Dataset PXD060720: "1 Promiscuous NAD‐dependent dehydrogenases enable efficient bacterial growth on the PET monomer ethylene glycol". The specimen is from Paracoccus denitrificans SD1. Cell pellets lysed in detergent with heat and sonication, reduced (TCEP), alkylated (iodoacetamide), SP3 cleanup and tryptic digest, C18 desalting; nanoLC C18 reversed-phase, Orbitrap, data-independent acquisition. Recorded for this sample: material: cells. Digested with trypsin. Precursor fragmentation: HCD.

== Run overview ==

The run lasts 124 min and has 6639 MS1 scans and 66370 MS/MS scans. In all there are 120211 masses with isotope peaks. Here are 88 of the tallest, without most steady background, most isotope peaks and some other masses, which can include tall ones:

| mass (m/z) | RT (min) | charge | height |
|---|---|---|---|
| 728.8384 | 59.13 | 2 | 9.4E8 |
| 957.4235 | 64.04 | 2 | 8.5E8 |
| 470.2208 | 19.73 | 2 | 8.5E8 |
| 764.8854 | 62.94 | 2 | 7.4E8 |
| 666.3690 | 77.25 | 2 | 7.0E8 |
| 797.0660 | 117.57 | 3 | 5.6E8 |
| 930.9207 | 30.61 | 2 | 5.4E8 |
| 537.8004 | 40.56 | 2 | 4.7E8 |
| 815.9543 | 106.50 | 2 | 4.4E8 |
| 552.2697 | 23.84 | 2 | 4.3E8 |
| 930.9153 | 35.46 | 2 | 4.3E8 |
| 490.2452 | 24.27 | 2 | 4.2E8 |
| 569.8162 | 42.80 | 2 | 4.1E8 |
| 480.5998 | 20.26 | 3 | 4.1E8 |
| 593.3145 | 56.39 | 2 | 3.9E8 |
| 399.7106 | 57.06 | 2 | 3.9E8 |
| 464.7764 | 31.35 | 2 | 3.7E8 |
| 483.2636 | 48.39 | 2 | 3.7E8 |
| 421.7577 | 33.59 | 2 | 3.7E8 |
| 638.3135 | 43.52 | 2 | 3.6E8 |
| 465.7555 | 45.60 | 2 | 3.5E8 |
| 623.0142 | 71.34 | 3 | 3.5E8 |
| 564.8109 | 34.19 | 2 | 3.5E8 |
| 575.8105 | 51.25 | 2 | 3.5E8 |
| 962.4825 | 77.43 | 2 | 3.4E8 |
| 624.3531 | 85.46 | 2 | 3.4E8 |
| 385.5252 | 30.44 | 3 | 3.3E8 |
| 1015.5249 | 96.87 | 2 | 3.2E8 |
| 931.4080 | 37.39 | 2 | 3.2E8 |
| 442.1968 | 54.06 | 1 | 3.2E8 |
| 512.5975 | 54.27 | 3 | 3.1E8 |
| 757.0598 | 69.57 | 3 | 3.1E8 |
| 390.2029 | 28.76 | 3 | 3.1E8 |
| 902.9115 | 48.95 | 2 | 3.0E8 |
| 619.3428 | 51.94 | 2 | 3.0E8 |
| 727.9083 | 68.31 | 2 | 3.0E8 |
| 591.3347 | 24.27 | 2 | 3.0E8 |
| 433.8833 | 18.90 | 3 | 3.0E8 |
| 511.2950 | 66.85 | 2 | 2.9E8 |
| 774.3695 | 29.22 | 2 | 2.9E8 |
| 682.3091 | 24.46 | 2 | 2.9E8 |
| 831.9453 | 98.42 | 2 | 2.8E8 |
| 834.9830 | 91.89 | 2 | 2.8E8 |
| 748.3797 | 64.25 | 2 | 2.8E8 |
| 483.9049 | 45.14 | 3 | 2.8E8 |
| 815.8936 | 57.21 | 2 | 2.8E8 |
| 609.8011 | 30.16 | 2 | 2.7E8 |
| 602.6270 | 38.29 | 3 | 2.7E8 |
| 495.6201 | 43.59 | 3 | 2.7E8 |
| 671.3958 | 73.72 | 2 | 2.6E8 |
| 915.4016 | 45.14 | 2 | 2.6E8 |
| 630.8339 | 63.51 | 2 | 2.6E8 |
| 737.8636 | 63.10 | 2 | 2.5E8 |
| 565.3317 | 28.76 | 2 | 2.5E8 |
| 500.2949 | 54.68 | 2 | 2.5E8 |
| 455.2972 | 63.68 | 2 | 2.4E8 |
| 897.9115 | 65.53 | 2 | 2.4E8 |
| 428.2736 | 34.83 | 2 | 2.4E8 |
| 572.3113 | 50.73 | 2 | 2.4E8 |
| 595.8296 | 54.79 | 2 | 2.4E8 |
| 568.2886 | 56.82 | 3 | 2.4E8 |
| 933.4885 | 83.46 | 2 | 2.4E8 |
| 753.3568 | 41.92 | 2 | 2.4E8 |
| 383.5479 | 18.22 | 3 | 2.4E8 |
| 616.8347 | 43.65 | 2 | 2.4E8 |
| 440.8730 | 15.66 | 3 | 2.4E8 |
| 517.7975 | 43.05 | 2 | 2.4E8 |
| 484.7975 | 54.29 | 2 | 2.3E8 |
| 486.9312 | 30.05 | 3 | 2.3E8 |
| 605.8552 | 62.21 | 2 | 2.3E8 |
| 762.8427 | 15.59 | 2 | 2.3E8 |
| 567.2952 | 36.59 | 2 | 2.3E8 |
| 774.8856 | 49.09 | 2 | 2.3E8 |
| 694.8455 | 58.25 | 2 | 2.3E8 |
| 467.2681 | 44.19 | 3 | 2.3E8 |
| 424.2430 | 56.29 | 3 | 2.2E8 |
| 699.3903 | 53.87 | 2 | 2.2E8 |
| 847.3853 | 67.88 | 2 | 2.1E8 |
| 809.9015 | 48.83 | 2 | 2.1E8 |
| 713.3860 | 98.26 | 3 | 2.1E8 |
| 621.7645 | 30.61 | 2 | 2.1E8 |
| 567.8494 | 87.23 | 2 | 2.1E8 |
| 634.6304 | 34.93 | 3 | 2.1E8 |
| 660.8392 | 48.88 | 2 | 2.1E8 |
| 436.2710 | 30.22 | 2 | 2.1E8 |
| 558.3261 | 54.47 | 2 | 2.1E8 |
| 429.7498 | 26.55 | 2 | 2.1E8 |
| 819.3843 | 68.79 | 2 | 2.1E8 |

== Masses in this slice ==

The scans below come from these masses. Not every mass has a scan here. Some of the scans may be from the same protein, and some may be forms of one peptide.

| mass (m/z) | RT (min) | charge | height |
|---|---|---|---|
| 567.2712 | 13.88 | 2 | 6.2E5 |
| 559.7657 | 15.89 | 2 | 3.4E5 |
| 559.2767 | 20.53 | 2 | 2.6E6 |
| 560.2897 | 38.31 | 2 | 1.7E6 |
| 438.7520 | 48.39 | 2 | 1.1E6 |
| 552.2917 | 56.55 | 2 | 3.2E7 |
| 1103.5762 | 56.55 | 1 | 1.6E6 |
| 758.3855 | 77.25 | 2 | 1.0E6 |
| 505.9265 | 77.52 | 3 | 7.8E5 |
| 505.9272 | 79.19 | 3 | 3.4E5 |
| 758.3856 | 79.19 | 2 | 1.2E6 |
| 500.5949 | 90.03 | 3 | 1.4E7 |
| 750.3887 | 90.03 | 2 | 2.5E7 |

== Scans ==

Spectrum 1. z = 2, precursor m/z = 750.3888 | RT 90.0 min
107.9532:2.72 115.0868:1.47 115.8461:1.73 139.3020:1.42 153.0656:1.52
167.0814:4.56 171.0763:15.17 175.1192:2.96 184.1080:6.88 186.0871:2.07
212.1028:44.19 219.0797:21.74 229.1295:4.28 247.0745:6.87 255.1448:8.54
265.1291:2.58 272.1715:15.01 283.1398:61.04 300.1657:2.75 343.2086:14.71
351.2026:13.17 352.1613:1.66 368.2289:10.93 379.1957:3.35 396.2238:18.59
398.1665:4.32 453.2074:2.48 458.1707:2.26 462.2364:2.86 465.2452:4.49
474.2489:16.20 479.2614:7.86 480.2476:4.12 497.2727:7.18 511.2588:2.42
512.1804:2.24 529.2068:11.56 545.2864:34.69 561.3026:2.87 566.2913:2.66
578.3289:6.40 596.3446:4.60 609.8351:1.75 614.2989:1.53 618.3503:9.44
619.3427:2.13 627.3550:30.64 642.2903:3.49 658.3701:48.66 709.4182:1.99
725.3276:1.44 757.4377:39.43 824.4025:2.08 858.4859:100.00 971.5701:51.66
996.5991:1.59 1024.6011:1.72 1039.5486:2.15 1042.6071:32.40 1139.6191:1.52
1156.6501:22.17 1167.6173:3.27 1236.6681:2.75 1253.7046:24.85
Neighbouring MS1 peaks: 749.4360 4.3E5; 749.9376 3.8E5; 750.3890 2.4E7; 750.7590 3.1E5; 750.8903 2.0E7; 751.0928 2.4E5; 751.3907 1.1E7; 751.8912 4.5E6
Identified fragments: 175.1192 is y1 +R, 272.1715 is y2 +P, 343.2086 is y3 +A, 474.2489 is y4 +M, 545.2864 is y5 +A, 658.3701 is y6 +I, 757.4377 is y7 +V, 858.4859 is y8 +T, 971.5701 is y9 +L, 1042.6071 is y10 +A, 1156.6501 is y11 +N, 1253.7046 is y12 +P, 627.3550 is y12(2+), 247.0745 is b2 +DM, 458.1707 is b4 +PN, 529.2068 is b5 +A, 642.2903 is b6 +L, 255.1448 is y2-17, 1024.6011 is y10-18, 1139.6191 is y11-17, 1236.6681 is y12-17, 618.3503 is y12-18(2+), 512.1804 is b5-17, 725.3276 is b7-18, 824.4025 is b8-18, 219.0797 is a2, 614.2989 is a6, 184.1080 is int PN-28, 186.0871 is int NA, 212.1028 is int PN, 283.1398 is int PNA, 396.2238 is int PNAL, 497.2727 is int PNALT
Candidate sequences:
1. DMPNALTVIAMAPR | confident

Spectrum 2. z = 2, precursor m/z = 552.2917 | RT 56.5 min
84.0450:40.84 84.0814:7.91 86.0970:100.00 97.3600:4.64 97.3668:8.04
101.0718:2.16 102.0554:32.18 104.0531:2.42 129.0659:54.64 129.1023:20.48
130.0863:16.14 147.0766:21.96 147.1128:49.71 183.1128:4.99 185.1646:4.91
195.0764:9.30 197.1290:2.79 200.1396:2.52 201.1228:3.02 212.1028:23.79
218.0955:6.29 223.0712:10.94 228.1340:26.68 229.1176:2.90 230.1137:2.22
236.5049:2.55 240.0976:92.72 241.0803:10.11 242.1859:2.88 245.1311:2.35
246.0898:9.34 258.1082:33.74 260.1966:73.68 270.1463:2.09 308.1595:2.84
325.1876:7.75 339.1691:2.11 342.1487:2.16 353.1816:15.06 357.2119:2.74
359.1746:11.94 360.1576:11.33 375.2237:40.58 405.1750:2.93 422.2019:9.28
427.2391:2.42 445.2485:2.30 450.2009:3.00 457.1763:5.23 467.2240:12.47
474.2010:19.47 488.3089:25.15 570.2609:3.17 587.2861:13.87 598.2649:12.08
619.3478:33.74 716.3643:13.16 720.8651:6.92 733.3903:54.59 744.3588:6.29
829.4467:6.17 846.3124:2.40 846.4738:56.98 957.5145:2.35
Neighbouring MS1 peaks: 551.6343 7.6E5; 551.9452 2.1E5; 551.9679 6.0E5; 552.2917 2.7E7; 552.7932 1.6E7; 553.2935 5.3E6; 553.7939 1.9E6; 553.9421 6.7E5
Identified fragments: 147.1128 is y1 +K, 260.1966 is y2 +I, 375.2237 is y3 +D, 488.3089 is y4 +L, 619.3478 is y5 +M, 733.3903 is y6 +N, 846.4738 is y7 +L, 258.1082 is b2 +EQ, 129.1023 is y1-18, 130.0863 is y1-17, 242.1859 is y2-18, 357.2119 is y3-18, 716.3643 is y6-17, 829.4467 is y7-17, 957.5145 is y8-17, 240.0976 is b2-18, 241.0803 is b2-17, 353.1816 is b3-18, 467.2240 is b4-18, 598.2649 is b5-18, 102.0554 is a1, 230.1137 is a2, 200.1396 is int LN-28, 201.1228 is int LD-28, 218.0955 is int NM-28, 228.1340 is int LN, 229.1176 is int LD, 245.1311 is int ML, 246.0898 is int NM, 359.1746 is int LNM, 360.1576 is int MLD, 474.2010 is int NMLD, 84.0450 is immonium E-18, 84.0814 is immonium K-17, 86.0970 is immonium L/I, 101.0718 is immonium Q, 104.0531 is immonium M
Candidate sequences:
1. EQLNMLDIK | confident

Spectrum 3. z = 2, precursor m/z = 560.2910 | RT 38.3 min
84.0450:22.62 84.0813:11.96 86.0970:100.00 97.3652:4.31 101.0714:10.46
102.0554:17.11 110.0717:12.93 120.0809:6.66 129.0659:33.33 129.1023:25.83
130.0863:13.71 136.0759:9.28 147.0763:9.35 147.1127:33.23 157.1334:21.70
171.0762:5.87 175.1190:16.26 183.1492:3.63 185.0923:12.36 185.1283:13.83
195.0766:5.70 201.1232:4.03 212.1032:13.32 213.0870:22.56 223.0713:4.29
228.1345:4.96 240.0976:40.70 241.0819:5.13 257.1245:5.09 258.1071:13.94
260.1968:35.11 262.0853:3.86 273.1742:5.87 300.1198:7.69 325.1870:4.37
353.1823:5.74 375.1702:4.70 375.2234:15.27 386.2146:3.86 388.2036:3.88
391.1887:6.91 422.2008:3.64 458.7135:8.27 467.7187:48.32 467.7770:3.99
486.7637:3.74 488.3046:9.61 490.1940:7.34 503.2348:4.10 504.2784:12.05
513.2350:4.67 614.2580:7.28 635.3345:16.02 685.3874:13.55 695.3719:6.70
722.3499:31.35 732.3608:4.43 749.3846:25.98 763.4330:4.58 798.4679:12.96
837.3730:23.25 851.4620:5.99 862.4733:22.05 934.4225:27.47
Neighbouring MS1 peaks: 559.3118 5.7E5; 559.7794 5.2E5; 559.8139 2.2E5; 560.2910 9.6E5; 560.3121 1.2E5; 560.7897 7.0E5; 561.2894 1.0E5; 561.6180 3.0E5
Relative to scan 2, the neutral mass is about 16.00 Da heavier. Recurring here: that scan's b2, y1, y2, y3 and y4. Shifted by that mass: scan 2's y5 to 635.3345, y6 to 749.3846, y7 to 862.4733.
Identified fragments: 147.1127 is y1 +K, 260.1968 is y2 +I, 375.2234 is y3 +D, 488.3046 is y4 +L, 635.3345 is y5 +M[Oxidation], 749.3846 is y6 +N, 862.4733 is y7 +L, 258.1071 is b2 +EQ, 129.1023 is y1-18, 130.0863 is y1-17, 685.3874 is y6-64, 732.3608 is y6-17, 798.4679 is y7-64, 486.7637 is y8-18(2+), 240.0976 is b2-18, 241.0819 is b2-17, 353.1823 is b3-18, 614.2580 is b5-18, 102.0554 is a1, 228.1345 is int LN, 262.0853 is int NM[Oxidation], 375.1702 is int LNM[Oxidation], 490.1940 is int NM[Oxidation]LD, 84.0450 is immonium E-18, 84.0813 is immonium K-17, 86.0970 is immonium L/I, 101.0714 is immonium Q
Candidate sequences:
1. EQLNM[Oxidation]LDIK | confident

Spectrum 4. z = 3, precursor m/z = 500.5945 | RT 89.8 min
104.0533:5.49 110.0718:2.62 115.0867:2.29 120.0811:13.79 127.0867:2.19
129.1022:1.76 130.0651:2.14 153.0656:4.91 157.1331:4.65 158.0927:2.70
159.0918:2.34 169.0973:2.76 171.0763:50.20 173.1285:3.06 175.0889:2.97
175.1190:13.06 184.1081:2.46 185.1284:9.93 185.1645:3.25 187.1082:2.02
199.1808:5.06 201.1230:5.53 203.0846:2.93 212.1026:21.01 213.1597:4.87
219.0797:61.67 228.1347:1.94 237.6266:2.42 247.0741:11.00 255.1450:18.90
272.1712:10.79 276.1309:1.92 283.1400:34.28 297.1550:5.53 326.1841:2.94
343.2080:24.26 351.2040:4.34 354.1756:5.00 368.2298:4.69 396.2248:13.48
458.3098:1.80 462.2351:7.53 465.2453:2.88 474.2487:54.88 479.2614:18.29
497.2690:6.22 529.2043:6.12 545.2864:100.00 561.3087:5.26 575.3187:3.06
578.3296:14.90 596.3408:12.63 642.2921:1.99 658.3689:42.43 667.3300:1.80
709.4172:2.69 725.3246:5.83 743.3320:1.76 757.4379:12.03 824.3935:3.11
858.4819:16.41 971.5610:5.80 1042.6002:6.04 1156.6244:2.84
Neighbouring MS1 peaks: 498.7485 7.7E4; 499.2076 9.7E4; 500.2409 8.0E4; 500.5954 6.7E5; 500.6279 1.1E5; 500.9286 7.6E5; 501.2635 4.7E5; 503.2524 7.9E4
The same neutral mass as scan 1, at another charge and at about the same time. Recurring here: scan 1's y3, y4, y5, y6, y7, y8, y9 and y10.
Identified fragments: 175.1190 is y1 +R, 272.1712 is y2 +P, 343.2080 is y3 +A, 474.2487 is y4 +M, 237.6266 is y4(2+), 545.2864 is y5 +A, 658.3689 is y6 +I, 757.4379 is y7 +V, 858.4819 is y8 +T, 971.5610 is y9 +L, 1042.6002 is y10 +A, 247.0741 is b2 +DM, 529.2043 is b5 +PNA, 642.2921 is b6 +L, 743.3320 is b7 +T, 158.0927 is y1-17, 255.1450 is y2-17, 326.1841 is y3-17, 725.3246 is b7-18, 824.3935 is b8-18, 219.0797 is a2, 157.1331 is int AL-28, 169.0973 is int AP, 173.1285 is int TV-28, 175.0889 is int AM-28, 184.1081 is int PN-28, 185.1284 is int AL, 185.1645 is int VI-28, 201.1230 is int TV, 203.0846 is int AM, 212.1026 is int PN, 213.1597 is int VI, 283.1400 is int PNA, 396.2248 is int PNAL, 497.2690 is int PNALT, 596.3408 is int PNALTV, 104.0533 is immonium M
Candidate sequences:
1. DMPNALTVIAMAPR | confident

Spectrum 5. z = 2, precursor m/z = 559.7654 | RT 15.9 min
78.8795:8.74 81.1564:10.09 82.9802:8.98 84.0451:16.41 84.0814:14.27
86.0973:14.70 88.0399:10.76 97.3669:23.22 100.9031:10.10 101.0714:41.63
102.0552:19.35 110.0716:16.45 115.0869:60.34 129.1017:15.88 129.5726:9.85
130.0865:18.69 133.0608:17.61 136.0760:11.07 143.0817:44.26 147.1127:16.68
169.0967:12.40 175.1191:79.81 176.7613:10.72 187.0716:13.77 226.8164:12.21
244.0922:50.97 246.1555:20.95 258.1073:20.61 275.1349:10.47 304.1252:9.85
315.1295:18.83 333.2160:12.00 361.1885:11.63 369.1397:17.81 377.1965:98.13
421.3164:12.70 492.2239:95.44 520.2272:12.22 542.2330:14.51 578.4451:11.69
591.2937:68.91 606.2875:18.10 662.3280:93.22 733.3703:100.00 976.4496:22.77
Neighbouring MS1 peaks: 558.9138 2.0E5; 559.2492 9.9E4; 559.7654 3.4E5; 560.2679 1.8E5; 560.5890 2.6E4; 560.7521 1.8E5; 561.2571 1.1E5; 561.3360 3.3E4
Identified fragments: 175.1191 is y1 +R, 377.1965 is y3 +AM, 492.2239 is y4 +N[Deamidated], 591.2937 is y5 +V, 662.3280 is y6 +A, 733.3703 is y7 +A, 976.4496 is y9 +DQ, 143.0817 is b2 +AA, 258.1073 is b3 +D, 369.1397 is b4-17, 115.0869 is a2, 187.0716 is int AD, 244.0922 is int DQ, 315.1295 is int ADQ, 84.0451 is immonium Q-17, 88.0399 is immonium D, 101.0714 is immonium Q
Candidate sequences:
1. AADQAAVN[Deamidated]AMR | confident

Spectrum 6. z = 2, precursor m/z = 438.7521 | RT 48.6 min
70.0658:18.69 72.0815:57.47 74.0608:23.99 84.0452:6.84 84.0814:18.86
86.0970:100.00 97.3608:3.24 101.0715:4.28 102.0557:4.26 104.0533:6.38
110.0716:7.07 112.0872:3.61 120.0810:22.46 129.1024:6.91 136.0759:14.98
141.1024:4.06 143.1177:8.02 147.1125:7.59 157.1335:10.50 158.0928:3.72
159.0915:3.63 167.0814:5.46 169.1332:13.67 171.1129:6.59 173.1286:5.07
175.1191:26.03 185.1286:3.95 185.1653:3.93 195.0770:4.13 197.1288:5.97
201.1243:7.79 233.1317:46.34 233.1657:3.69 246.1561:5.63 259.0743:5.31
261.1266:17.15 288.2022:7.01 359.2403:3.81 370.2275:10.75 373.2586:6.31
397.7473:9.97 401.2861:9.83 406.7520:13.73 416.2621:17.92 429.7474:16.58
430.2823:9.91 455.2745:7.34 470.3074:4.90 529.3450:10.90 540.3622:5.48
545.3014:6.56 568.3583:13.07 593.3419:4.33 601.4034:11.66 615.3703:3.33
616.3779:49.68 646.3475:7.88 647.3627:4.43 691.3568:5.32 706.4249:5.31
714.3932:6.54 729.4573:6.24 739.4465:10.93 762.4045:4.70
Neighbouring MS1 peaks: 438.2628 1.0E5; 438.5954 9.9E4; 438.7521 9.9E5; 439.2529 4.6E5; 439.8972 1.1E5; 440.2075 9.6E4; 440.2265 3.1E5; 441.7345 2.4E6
Identified fragments: 175.1191 is y1 +R, 246.1561 is y2 +A, 359.2403 is y3 +L, 416.2621 is y4 +G, 529.3450 is y5 +L, 616.3779 is y6 +S, 729.4573 is y7 +L, 261.1266 is b2 +M[Oxidation]L, 158.0928 is y1-17, 197.1288 is b2-64, 233.1317 is a2, 406.7520 is prec-64(2+), 429.7474 is prec-18(2+), 143.1177 is int LG-28, 157.1335 is int LA-28, 171.1129 is int LG, 173.1286 is int LS-28, 185.1286 is int LA, 201.1243 is int LS, 86.0970 is immonium L/I, 104.0533 is immonium M, 112.0872 is immonium R-17
Candidate sequences:
1. M[Oxidation]LSLGLAR | confident

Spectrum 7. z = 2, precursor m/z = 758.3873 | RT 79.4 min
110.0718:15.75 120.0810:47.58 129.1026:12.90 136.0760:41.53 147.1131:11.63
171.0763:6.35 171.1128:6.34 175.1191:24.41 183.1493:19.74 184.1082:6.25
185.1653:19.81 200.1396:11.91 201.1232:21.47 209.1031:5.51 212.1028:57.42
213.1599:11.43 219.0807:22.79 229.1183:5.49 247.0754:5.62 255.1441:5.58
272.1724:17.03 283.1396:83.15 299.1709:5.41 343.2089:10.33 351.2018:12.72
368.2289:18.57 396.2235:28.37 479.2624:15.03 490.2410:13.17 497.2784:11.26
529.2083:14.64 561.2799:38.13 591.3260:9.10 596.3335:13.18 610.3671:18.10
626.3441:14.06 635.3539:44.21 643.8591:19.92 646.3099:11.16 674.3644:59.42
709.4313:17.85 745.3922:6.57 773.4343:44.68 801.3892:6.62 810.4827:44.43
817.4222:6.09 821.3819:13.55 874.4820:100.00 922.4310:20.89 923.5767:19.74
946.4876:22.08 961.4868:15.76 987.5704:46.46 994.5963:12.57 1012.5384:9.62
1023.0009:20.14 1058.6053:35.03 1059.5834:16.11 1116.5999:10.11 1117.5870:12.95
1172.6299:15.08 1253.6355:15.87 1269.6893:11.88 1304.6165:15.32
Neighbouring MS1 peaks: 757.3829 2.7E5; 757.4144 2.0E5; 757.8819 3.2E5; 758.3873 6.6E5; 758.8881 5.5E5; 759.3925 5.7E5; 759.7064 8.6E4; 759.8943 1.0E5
Relative to scan 1, the neutral mass is about 16.00 Da heavier. Recurring here: that scan's b2, b5, y1, y2 and y3. Moved by the same mass: that scan's y4 to 490.2410, y5 to 561.2799, y6 to 674.3644, y7 to 773.4343, y8 to 874.4820.
Identified fragments: 175.1191 is y1 +R, 272.1724 is y2 +P, 343.2089 is y3 +A, 490.2410 is y4 +M[Oxidation], 561.2799 is y5 +A, 674.3644 is y6 +I, 773.4343 is y7 +V, 874.4820 is y8 +T, 987.5704 is y9 +L, 1058.6053 is y10 +A, 1269.6893 is y12 +PN, 635.3539 is y12(2+), 247.0754 is b2 +DM, 529.2083 is b5 +PNA, 255.1441 is y2-17, 610.3671 is y6-64, 709.4313 is y7-64, 810.4827 is y8-64, 626.3441 is y12-18(2+), 219.0807 is a2, 283.1396 is int PNA, 299.1709 is int NAL, 396.2235 is int PNAL
Candidate sequences:
1. DMPNALTVIAM[Oxidation]APR | confident

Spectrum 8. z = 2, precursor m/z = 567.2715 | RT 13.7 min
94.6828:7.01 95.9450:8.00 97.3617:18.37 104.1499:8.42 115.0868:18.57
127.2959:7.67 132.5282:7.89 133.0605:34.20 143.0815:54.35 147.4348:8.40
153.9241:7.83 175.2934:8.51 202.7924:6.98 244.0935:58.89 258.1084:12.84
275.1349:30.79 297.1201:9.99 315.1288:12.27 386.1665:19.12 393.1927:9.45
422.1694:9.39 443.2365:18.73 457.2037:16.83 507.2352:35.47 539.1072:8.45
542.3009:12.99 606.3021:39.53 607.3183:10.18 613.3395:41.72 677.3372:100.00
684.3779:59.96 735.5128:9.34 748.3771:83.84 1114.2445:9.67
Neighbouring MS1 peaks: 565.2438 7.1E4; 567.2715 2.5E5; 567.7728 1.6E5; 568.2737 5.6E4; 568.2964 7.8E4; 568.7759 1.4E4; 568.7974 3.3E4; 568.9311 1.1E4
Compared with scan 5, this peptide measures about 15.01 Da heavier. The peaks in common include that scan's b2 and b3. Moved by the same mass: scan 5's y4 to 507.2352, y5 to 606.3021, y6 to 677.3372, y7 to 748.3771.
Identified fragments: 393.1927 is y3 +AM[Oxidation]R, 507.2352 is y4 +N, 606.3021 is y5 +V, 677.3372 is y6 +A, 748.3771 is y7 +A, 143.0815 is b2 +AA, 258.1084 is b3 +D, 386.1665 is b4 +Q, 457.2037 is b5 +A, 443.2365 is y4-64, 542.3009 is y5-64, 613.3395 is y6-64, 684.3779 is y7-64, 115.0868 is a2, 244.0935 is int DQ, 315.1288 is int ADQ
Candidate sequences:
1. AADQAAVNAM[Oxidation]R | confident

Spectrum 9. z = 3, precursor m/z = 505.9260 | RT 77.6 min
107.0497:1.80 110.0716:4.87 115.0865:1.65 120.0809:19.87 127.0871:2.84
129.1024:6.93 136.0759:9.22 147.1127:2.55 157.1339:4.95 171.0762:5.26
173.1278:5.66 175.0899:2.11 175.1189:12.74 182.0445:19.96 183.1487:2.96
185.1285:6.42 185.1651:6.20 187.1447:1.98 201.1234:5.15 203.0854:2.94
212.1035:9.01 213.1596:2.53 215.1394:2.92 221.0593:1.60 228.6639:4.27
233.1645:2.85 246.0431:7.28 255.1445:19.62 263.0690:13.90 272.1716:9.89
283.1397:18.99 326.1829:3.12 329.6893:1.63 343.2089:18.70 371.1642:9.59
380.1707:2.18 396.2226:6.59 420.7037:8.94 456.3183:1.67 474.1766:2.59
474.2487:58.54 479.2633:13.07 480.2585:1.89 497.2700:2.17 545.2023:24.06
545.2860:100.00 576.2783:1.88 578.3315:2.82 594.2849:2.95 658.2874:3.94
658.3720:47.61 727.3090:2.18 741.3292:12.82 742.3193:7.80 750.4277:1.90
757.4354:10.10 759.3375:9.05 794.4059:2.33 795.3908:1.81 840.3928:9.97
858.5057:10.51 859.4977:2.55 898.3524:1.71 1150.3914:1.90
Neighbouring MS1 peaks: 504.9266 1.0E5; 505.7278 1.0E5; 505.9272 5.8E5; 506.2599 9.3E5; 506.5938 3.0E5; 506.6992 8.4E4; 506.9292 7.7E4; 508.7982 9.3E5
Same neutral mass as scan 7, in a different charge state, but 2 min earlier. A modification may sit on another residue here, which would move the fragments between the two sites. Shared peaks include scan 7's y1, y2 and y3.
Identified fragments: 175.1189 is y1 +R, 272.1716 is y2 +P, 343.2089 is y3 +A, 474.2487 is y4 +M, 545.2860 is y5 +A, 658.3720 is y6 +I, 329.6893 is y6(2+), 757.4354 is y7 +V, 263.0690 is b2 +DM[Oxidation], 545.2023 is b5 +PNA, 658.2874 is b6 +L, 759.3375 is b7 +T, 255.1445 is y2-17, 326.1829 is y3-17, 594.2849 is b6-64, 741.3292 is b7-18, 794.4059 is b8-64, 840.3928 is b8-18, 157.1339 is int AL-28, 173.1278 is int TV-28, 175.0899 is int AM-28, 185.1285 is int AL, 185.1651 is int VI-28, 187.1447 is int LT-28, 201.1234 is int TV, 203.0854 is int AM, 212.1035 is int PN, 213.1596 is int VI, 215.1394 is int LT, 283.1397 is int PNA, 396.2226 is int PNAL, 497.2700 is int PNALT
Candidate sequences:
1. DM[Oxidation]PNALTVIAMAPR | confident

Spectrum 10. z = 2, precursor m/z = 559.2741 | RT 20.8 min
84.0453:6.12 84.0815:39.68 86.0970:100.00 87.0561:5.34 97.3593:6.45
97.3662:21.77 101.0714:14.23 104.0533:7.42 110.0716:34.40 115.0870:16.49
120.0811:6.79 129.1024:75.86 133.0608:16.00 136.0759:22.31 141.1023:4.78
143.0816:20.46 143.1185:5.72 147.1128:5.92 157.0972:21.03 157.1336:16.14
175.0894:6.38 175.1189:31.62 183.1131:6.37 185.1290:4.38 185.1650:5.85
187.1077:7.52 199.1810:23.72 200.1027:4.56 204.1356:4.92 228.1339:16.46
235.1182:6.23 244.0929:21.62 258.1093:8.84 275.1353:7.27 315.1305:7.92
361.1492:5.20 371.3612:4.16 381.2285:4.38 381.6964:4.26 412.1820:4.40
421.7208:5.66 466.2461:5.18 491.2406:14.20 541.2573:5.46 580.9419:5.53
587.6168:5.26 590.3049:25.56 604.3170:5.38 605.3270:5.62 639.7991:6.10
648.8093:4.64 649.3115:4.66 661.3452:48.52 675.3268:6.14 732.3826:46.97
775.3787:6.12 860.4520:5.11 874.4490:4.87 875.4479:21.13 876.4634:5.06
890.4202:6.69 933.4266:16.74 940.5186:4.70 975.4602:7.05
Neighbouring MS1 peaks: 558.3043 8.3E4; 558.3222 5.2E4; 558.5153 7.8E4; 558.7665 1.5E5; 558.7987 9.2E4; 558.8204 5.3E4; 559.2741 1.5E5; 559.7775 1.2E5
Against scan 5, the neutral mass is about 0.98 Da lighter. Recurring here: that scan's b2, b3 and y1. Shifted by that mass: scan 5's y4 to 491.2406, y5 to 590.3049, y6 to 661.3452, y7 to 732.3826, y9 to 975.4602.
Identified fragments: 175.1189 is y1 +R, 491.2406 is y4 +NAM, 590.3049 is y5 +V, 661.3452 is y6 +A, 732.3826 is y7 +A, 860.4520 is y8 +Q, 975.4602 is y9 +D, 143.0816 is b2 +AA, 258.1093 is b3 +D, 115.0870 is a2, 315.1305 is int ADQ, 84.0453 is immonium Q-17, 87.0561 is immonium N, 101.0714 is immonium Q, 104.0533 is immonium M
Candidate sequences:
1. AADQAAVNAMR | confident

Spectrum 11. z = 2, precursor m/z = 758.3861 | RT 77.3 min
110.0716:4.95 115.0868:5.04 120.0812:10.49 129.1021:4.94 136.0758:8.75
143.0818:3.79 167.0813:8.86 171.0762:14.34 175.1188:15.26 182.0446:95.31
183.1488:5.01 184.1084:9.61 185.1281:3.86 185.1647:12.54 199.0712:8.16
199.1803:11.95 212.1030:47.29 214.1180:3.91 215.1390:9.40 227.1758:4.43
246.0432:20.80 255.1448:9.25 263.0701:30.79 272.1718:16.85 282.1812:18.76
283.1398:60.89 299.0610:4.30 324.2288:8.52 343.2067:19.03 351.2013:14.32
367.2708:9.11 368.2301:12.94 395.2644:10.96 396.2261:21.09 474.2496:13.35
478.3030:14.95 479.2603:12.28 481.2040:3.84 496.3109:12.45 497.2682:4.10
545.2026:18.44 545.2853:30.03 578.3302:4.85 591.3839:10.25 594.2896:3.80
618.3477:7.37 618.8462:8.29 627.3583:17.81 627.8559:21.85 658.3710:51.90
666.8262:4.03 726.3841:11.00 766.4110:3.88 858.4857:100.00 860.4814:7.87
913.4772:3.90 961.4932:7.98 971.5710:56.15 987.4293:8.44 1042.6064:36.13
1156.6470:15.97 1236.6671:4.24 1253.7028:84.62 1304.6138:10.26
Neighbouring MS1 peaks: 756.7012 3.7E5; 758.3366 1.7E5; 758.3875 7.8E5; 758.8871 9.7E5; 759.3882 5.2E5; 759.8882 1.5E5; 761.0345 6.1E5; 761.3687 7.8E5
The same neutral mass as scan 9, in a different charge state and at about the same time. Shared peaks include scan 9's b2, b5, y1, y2, y3, y4, y5 and y6.
Identified fragments: 175.1188 is y1 +R, 272.1718 is y2 +P, 343.2067 is y3 +A, 474.2496 is y4 +M, 545.2853 is y5 +A, 658.3710 is y6 +I, 858.4857 is y8 +TV, 971.5710 is y9 +L, 1042.6064 is y10 +A, 1156.6470 is y11 +N, 1253.7028 is y12 +P, 627.3583 is y12(2+), 263.0701 is b2 +DM[Oxidation], 545.2026 is b5 +PNA, 255.1448 is y2-17, 1236.6671 is y12-17, 618.3477 is y12-18(2+), 618.8462 is y12-17(2+), 199.0712 is b2-64, 481.2040 is b5-64, 594.2896 is b6-64, 726.3841 is prec-64(2+), 184.1084 is int PN-28, 185.1281 is int AL, 212.1030 is int PN, 215.1390 is int LT, 283.1398 is int PNA, 396.2261 is int PNAL, 497.2682 is int PNALT, 627.8559 is y12(2+) isotope
Candidate sequences:
1. DM[Oxidation]PNALTVIAMAPR | confident

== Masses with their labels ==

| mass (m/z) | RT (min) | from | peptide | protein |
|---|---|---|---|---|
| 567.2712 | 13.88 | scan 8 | AADQAAVNAM[Oxidation]R | Fructose-1,6-bisphosphatase (A1B377) |
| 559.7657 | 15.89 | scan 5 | AADQAAVN[Deamidated]AMR | Fructose-1,6-bisphosphatase (A1B377) |
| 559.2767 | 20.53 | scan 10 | AADQAAVNAMR | Fructose-1,6-bisphosphatase (A1B377) |
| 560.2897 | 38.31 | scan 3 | EQLNM[Oxidation]LDIK | Fructose-1,6-bisphosphatase (A1B377) |
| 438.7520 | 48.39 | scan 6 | M[Oxidation]LSLGLAR | Fructose-1,6-bisphosphatase (A1B377) |
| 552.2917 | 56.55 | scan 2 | EQLNMLDIK | Fructose-1,6-bisphosphatase (A1B377) |
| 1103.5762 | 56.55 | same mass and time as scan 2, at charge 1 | EQLNMLDIK | Fructose-1,6-bisphosphatase (A1B377) |
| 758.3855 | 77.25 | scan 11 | DM[Oxidation]PNALTVIAMAPR | Fructose-1,6-bisphosphatase (A1B377) |
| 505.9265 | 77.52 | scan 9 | DM[Oxidation]PNALTVIAMAPR | Fructose-1,6-bisphosphatase (A1B377) |
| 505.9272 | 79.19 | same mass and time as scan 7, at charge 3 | DMPNALTVIAM[Oxidation]APR | Fructose-1,6-bisphosphatase (A1B377) |
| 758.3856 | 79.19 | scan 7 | DMPNALTVIAM[Oxidation]APR | Fructose-1,6-bisphosphatase (A1B377) |
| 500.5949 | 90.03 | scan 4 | DMPNALTVIAMAPR | Fructose-1,6-bisphosphatase (A1B377) |
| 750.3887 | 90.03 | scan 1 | DMPNALTVIAMAPR | Fructose-1,6-bisphosphatase (A1B377) |

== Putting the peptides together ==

- Scans 1, 2, 3, 4, 5, 6, 7, 8, 9, 10 and 11: 4 peptides of Fructose-1,6-bisphosphatase (Pden_1876, A1B377). These scans cover residues 11-18, 38-57 and 103-116 of its 321 residues.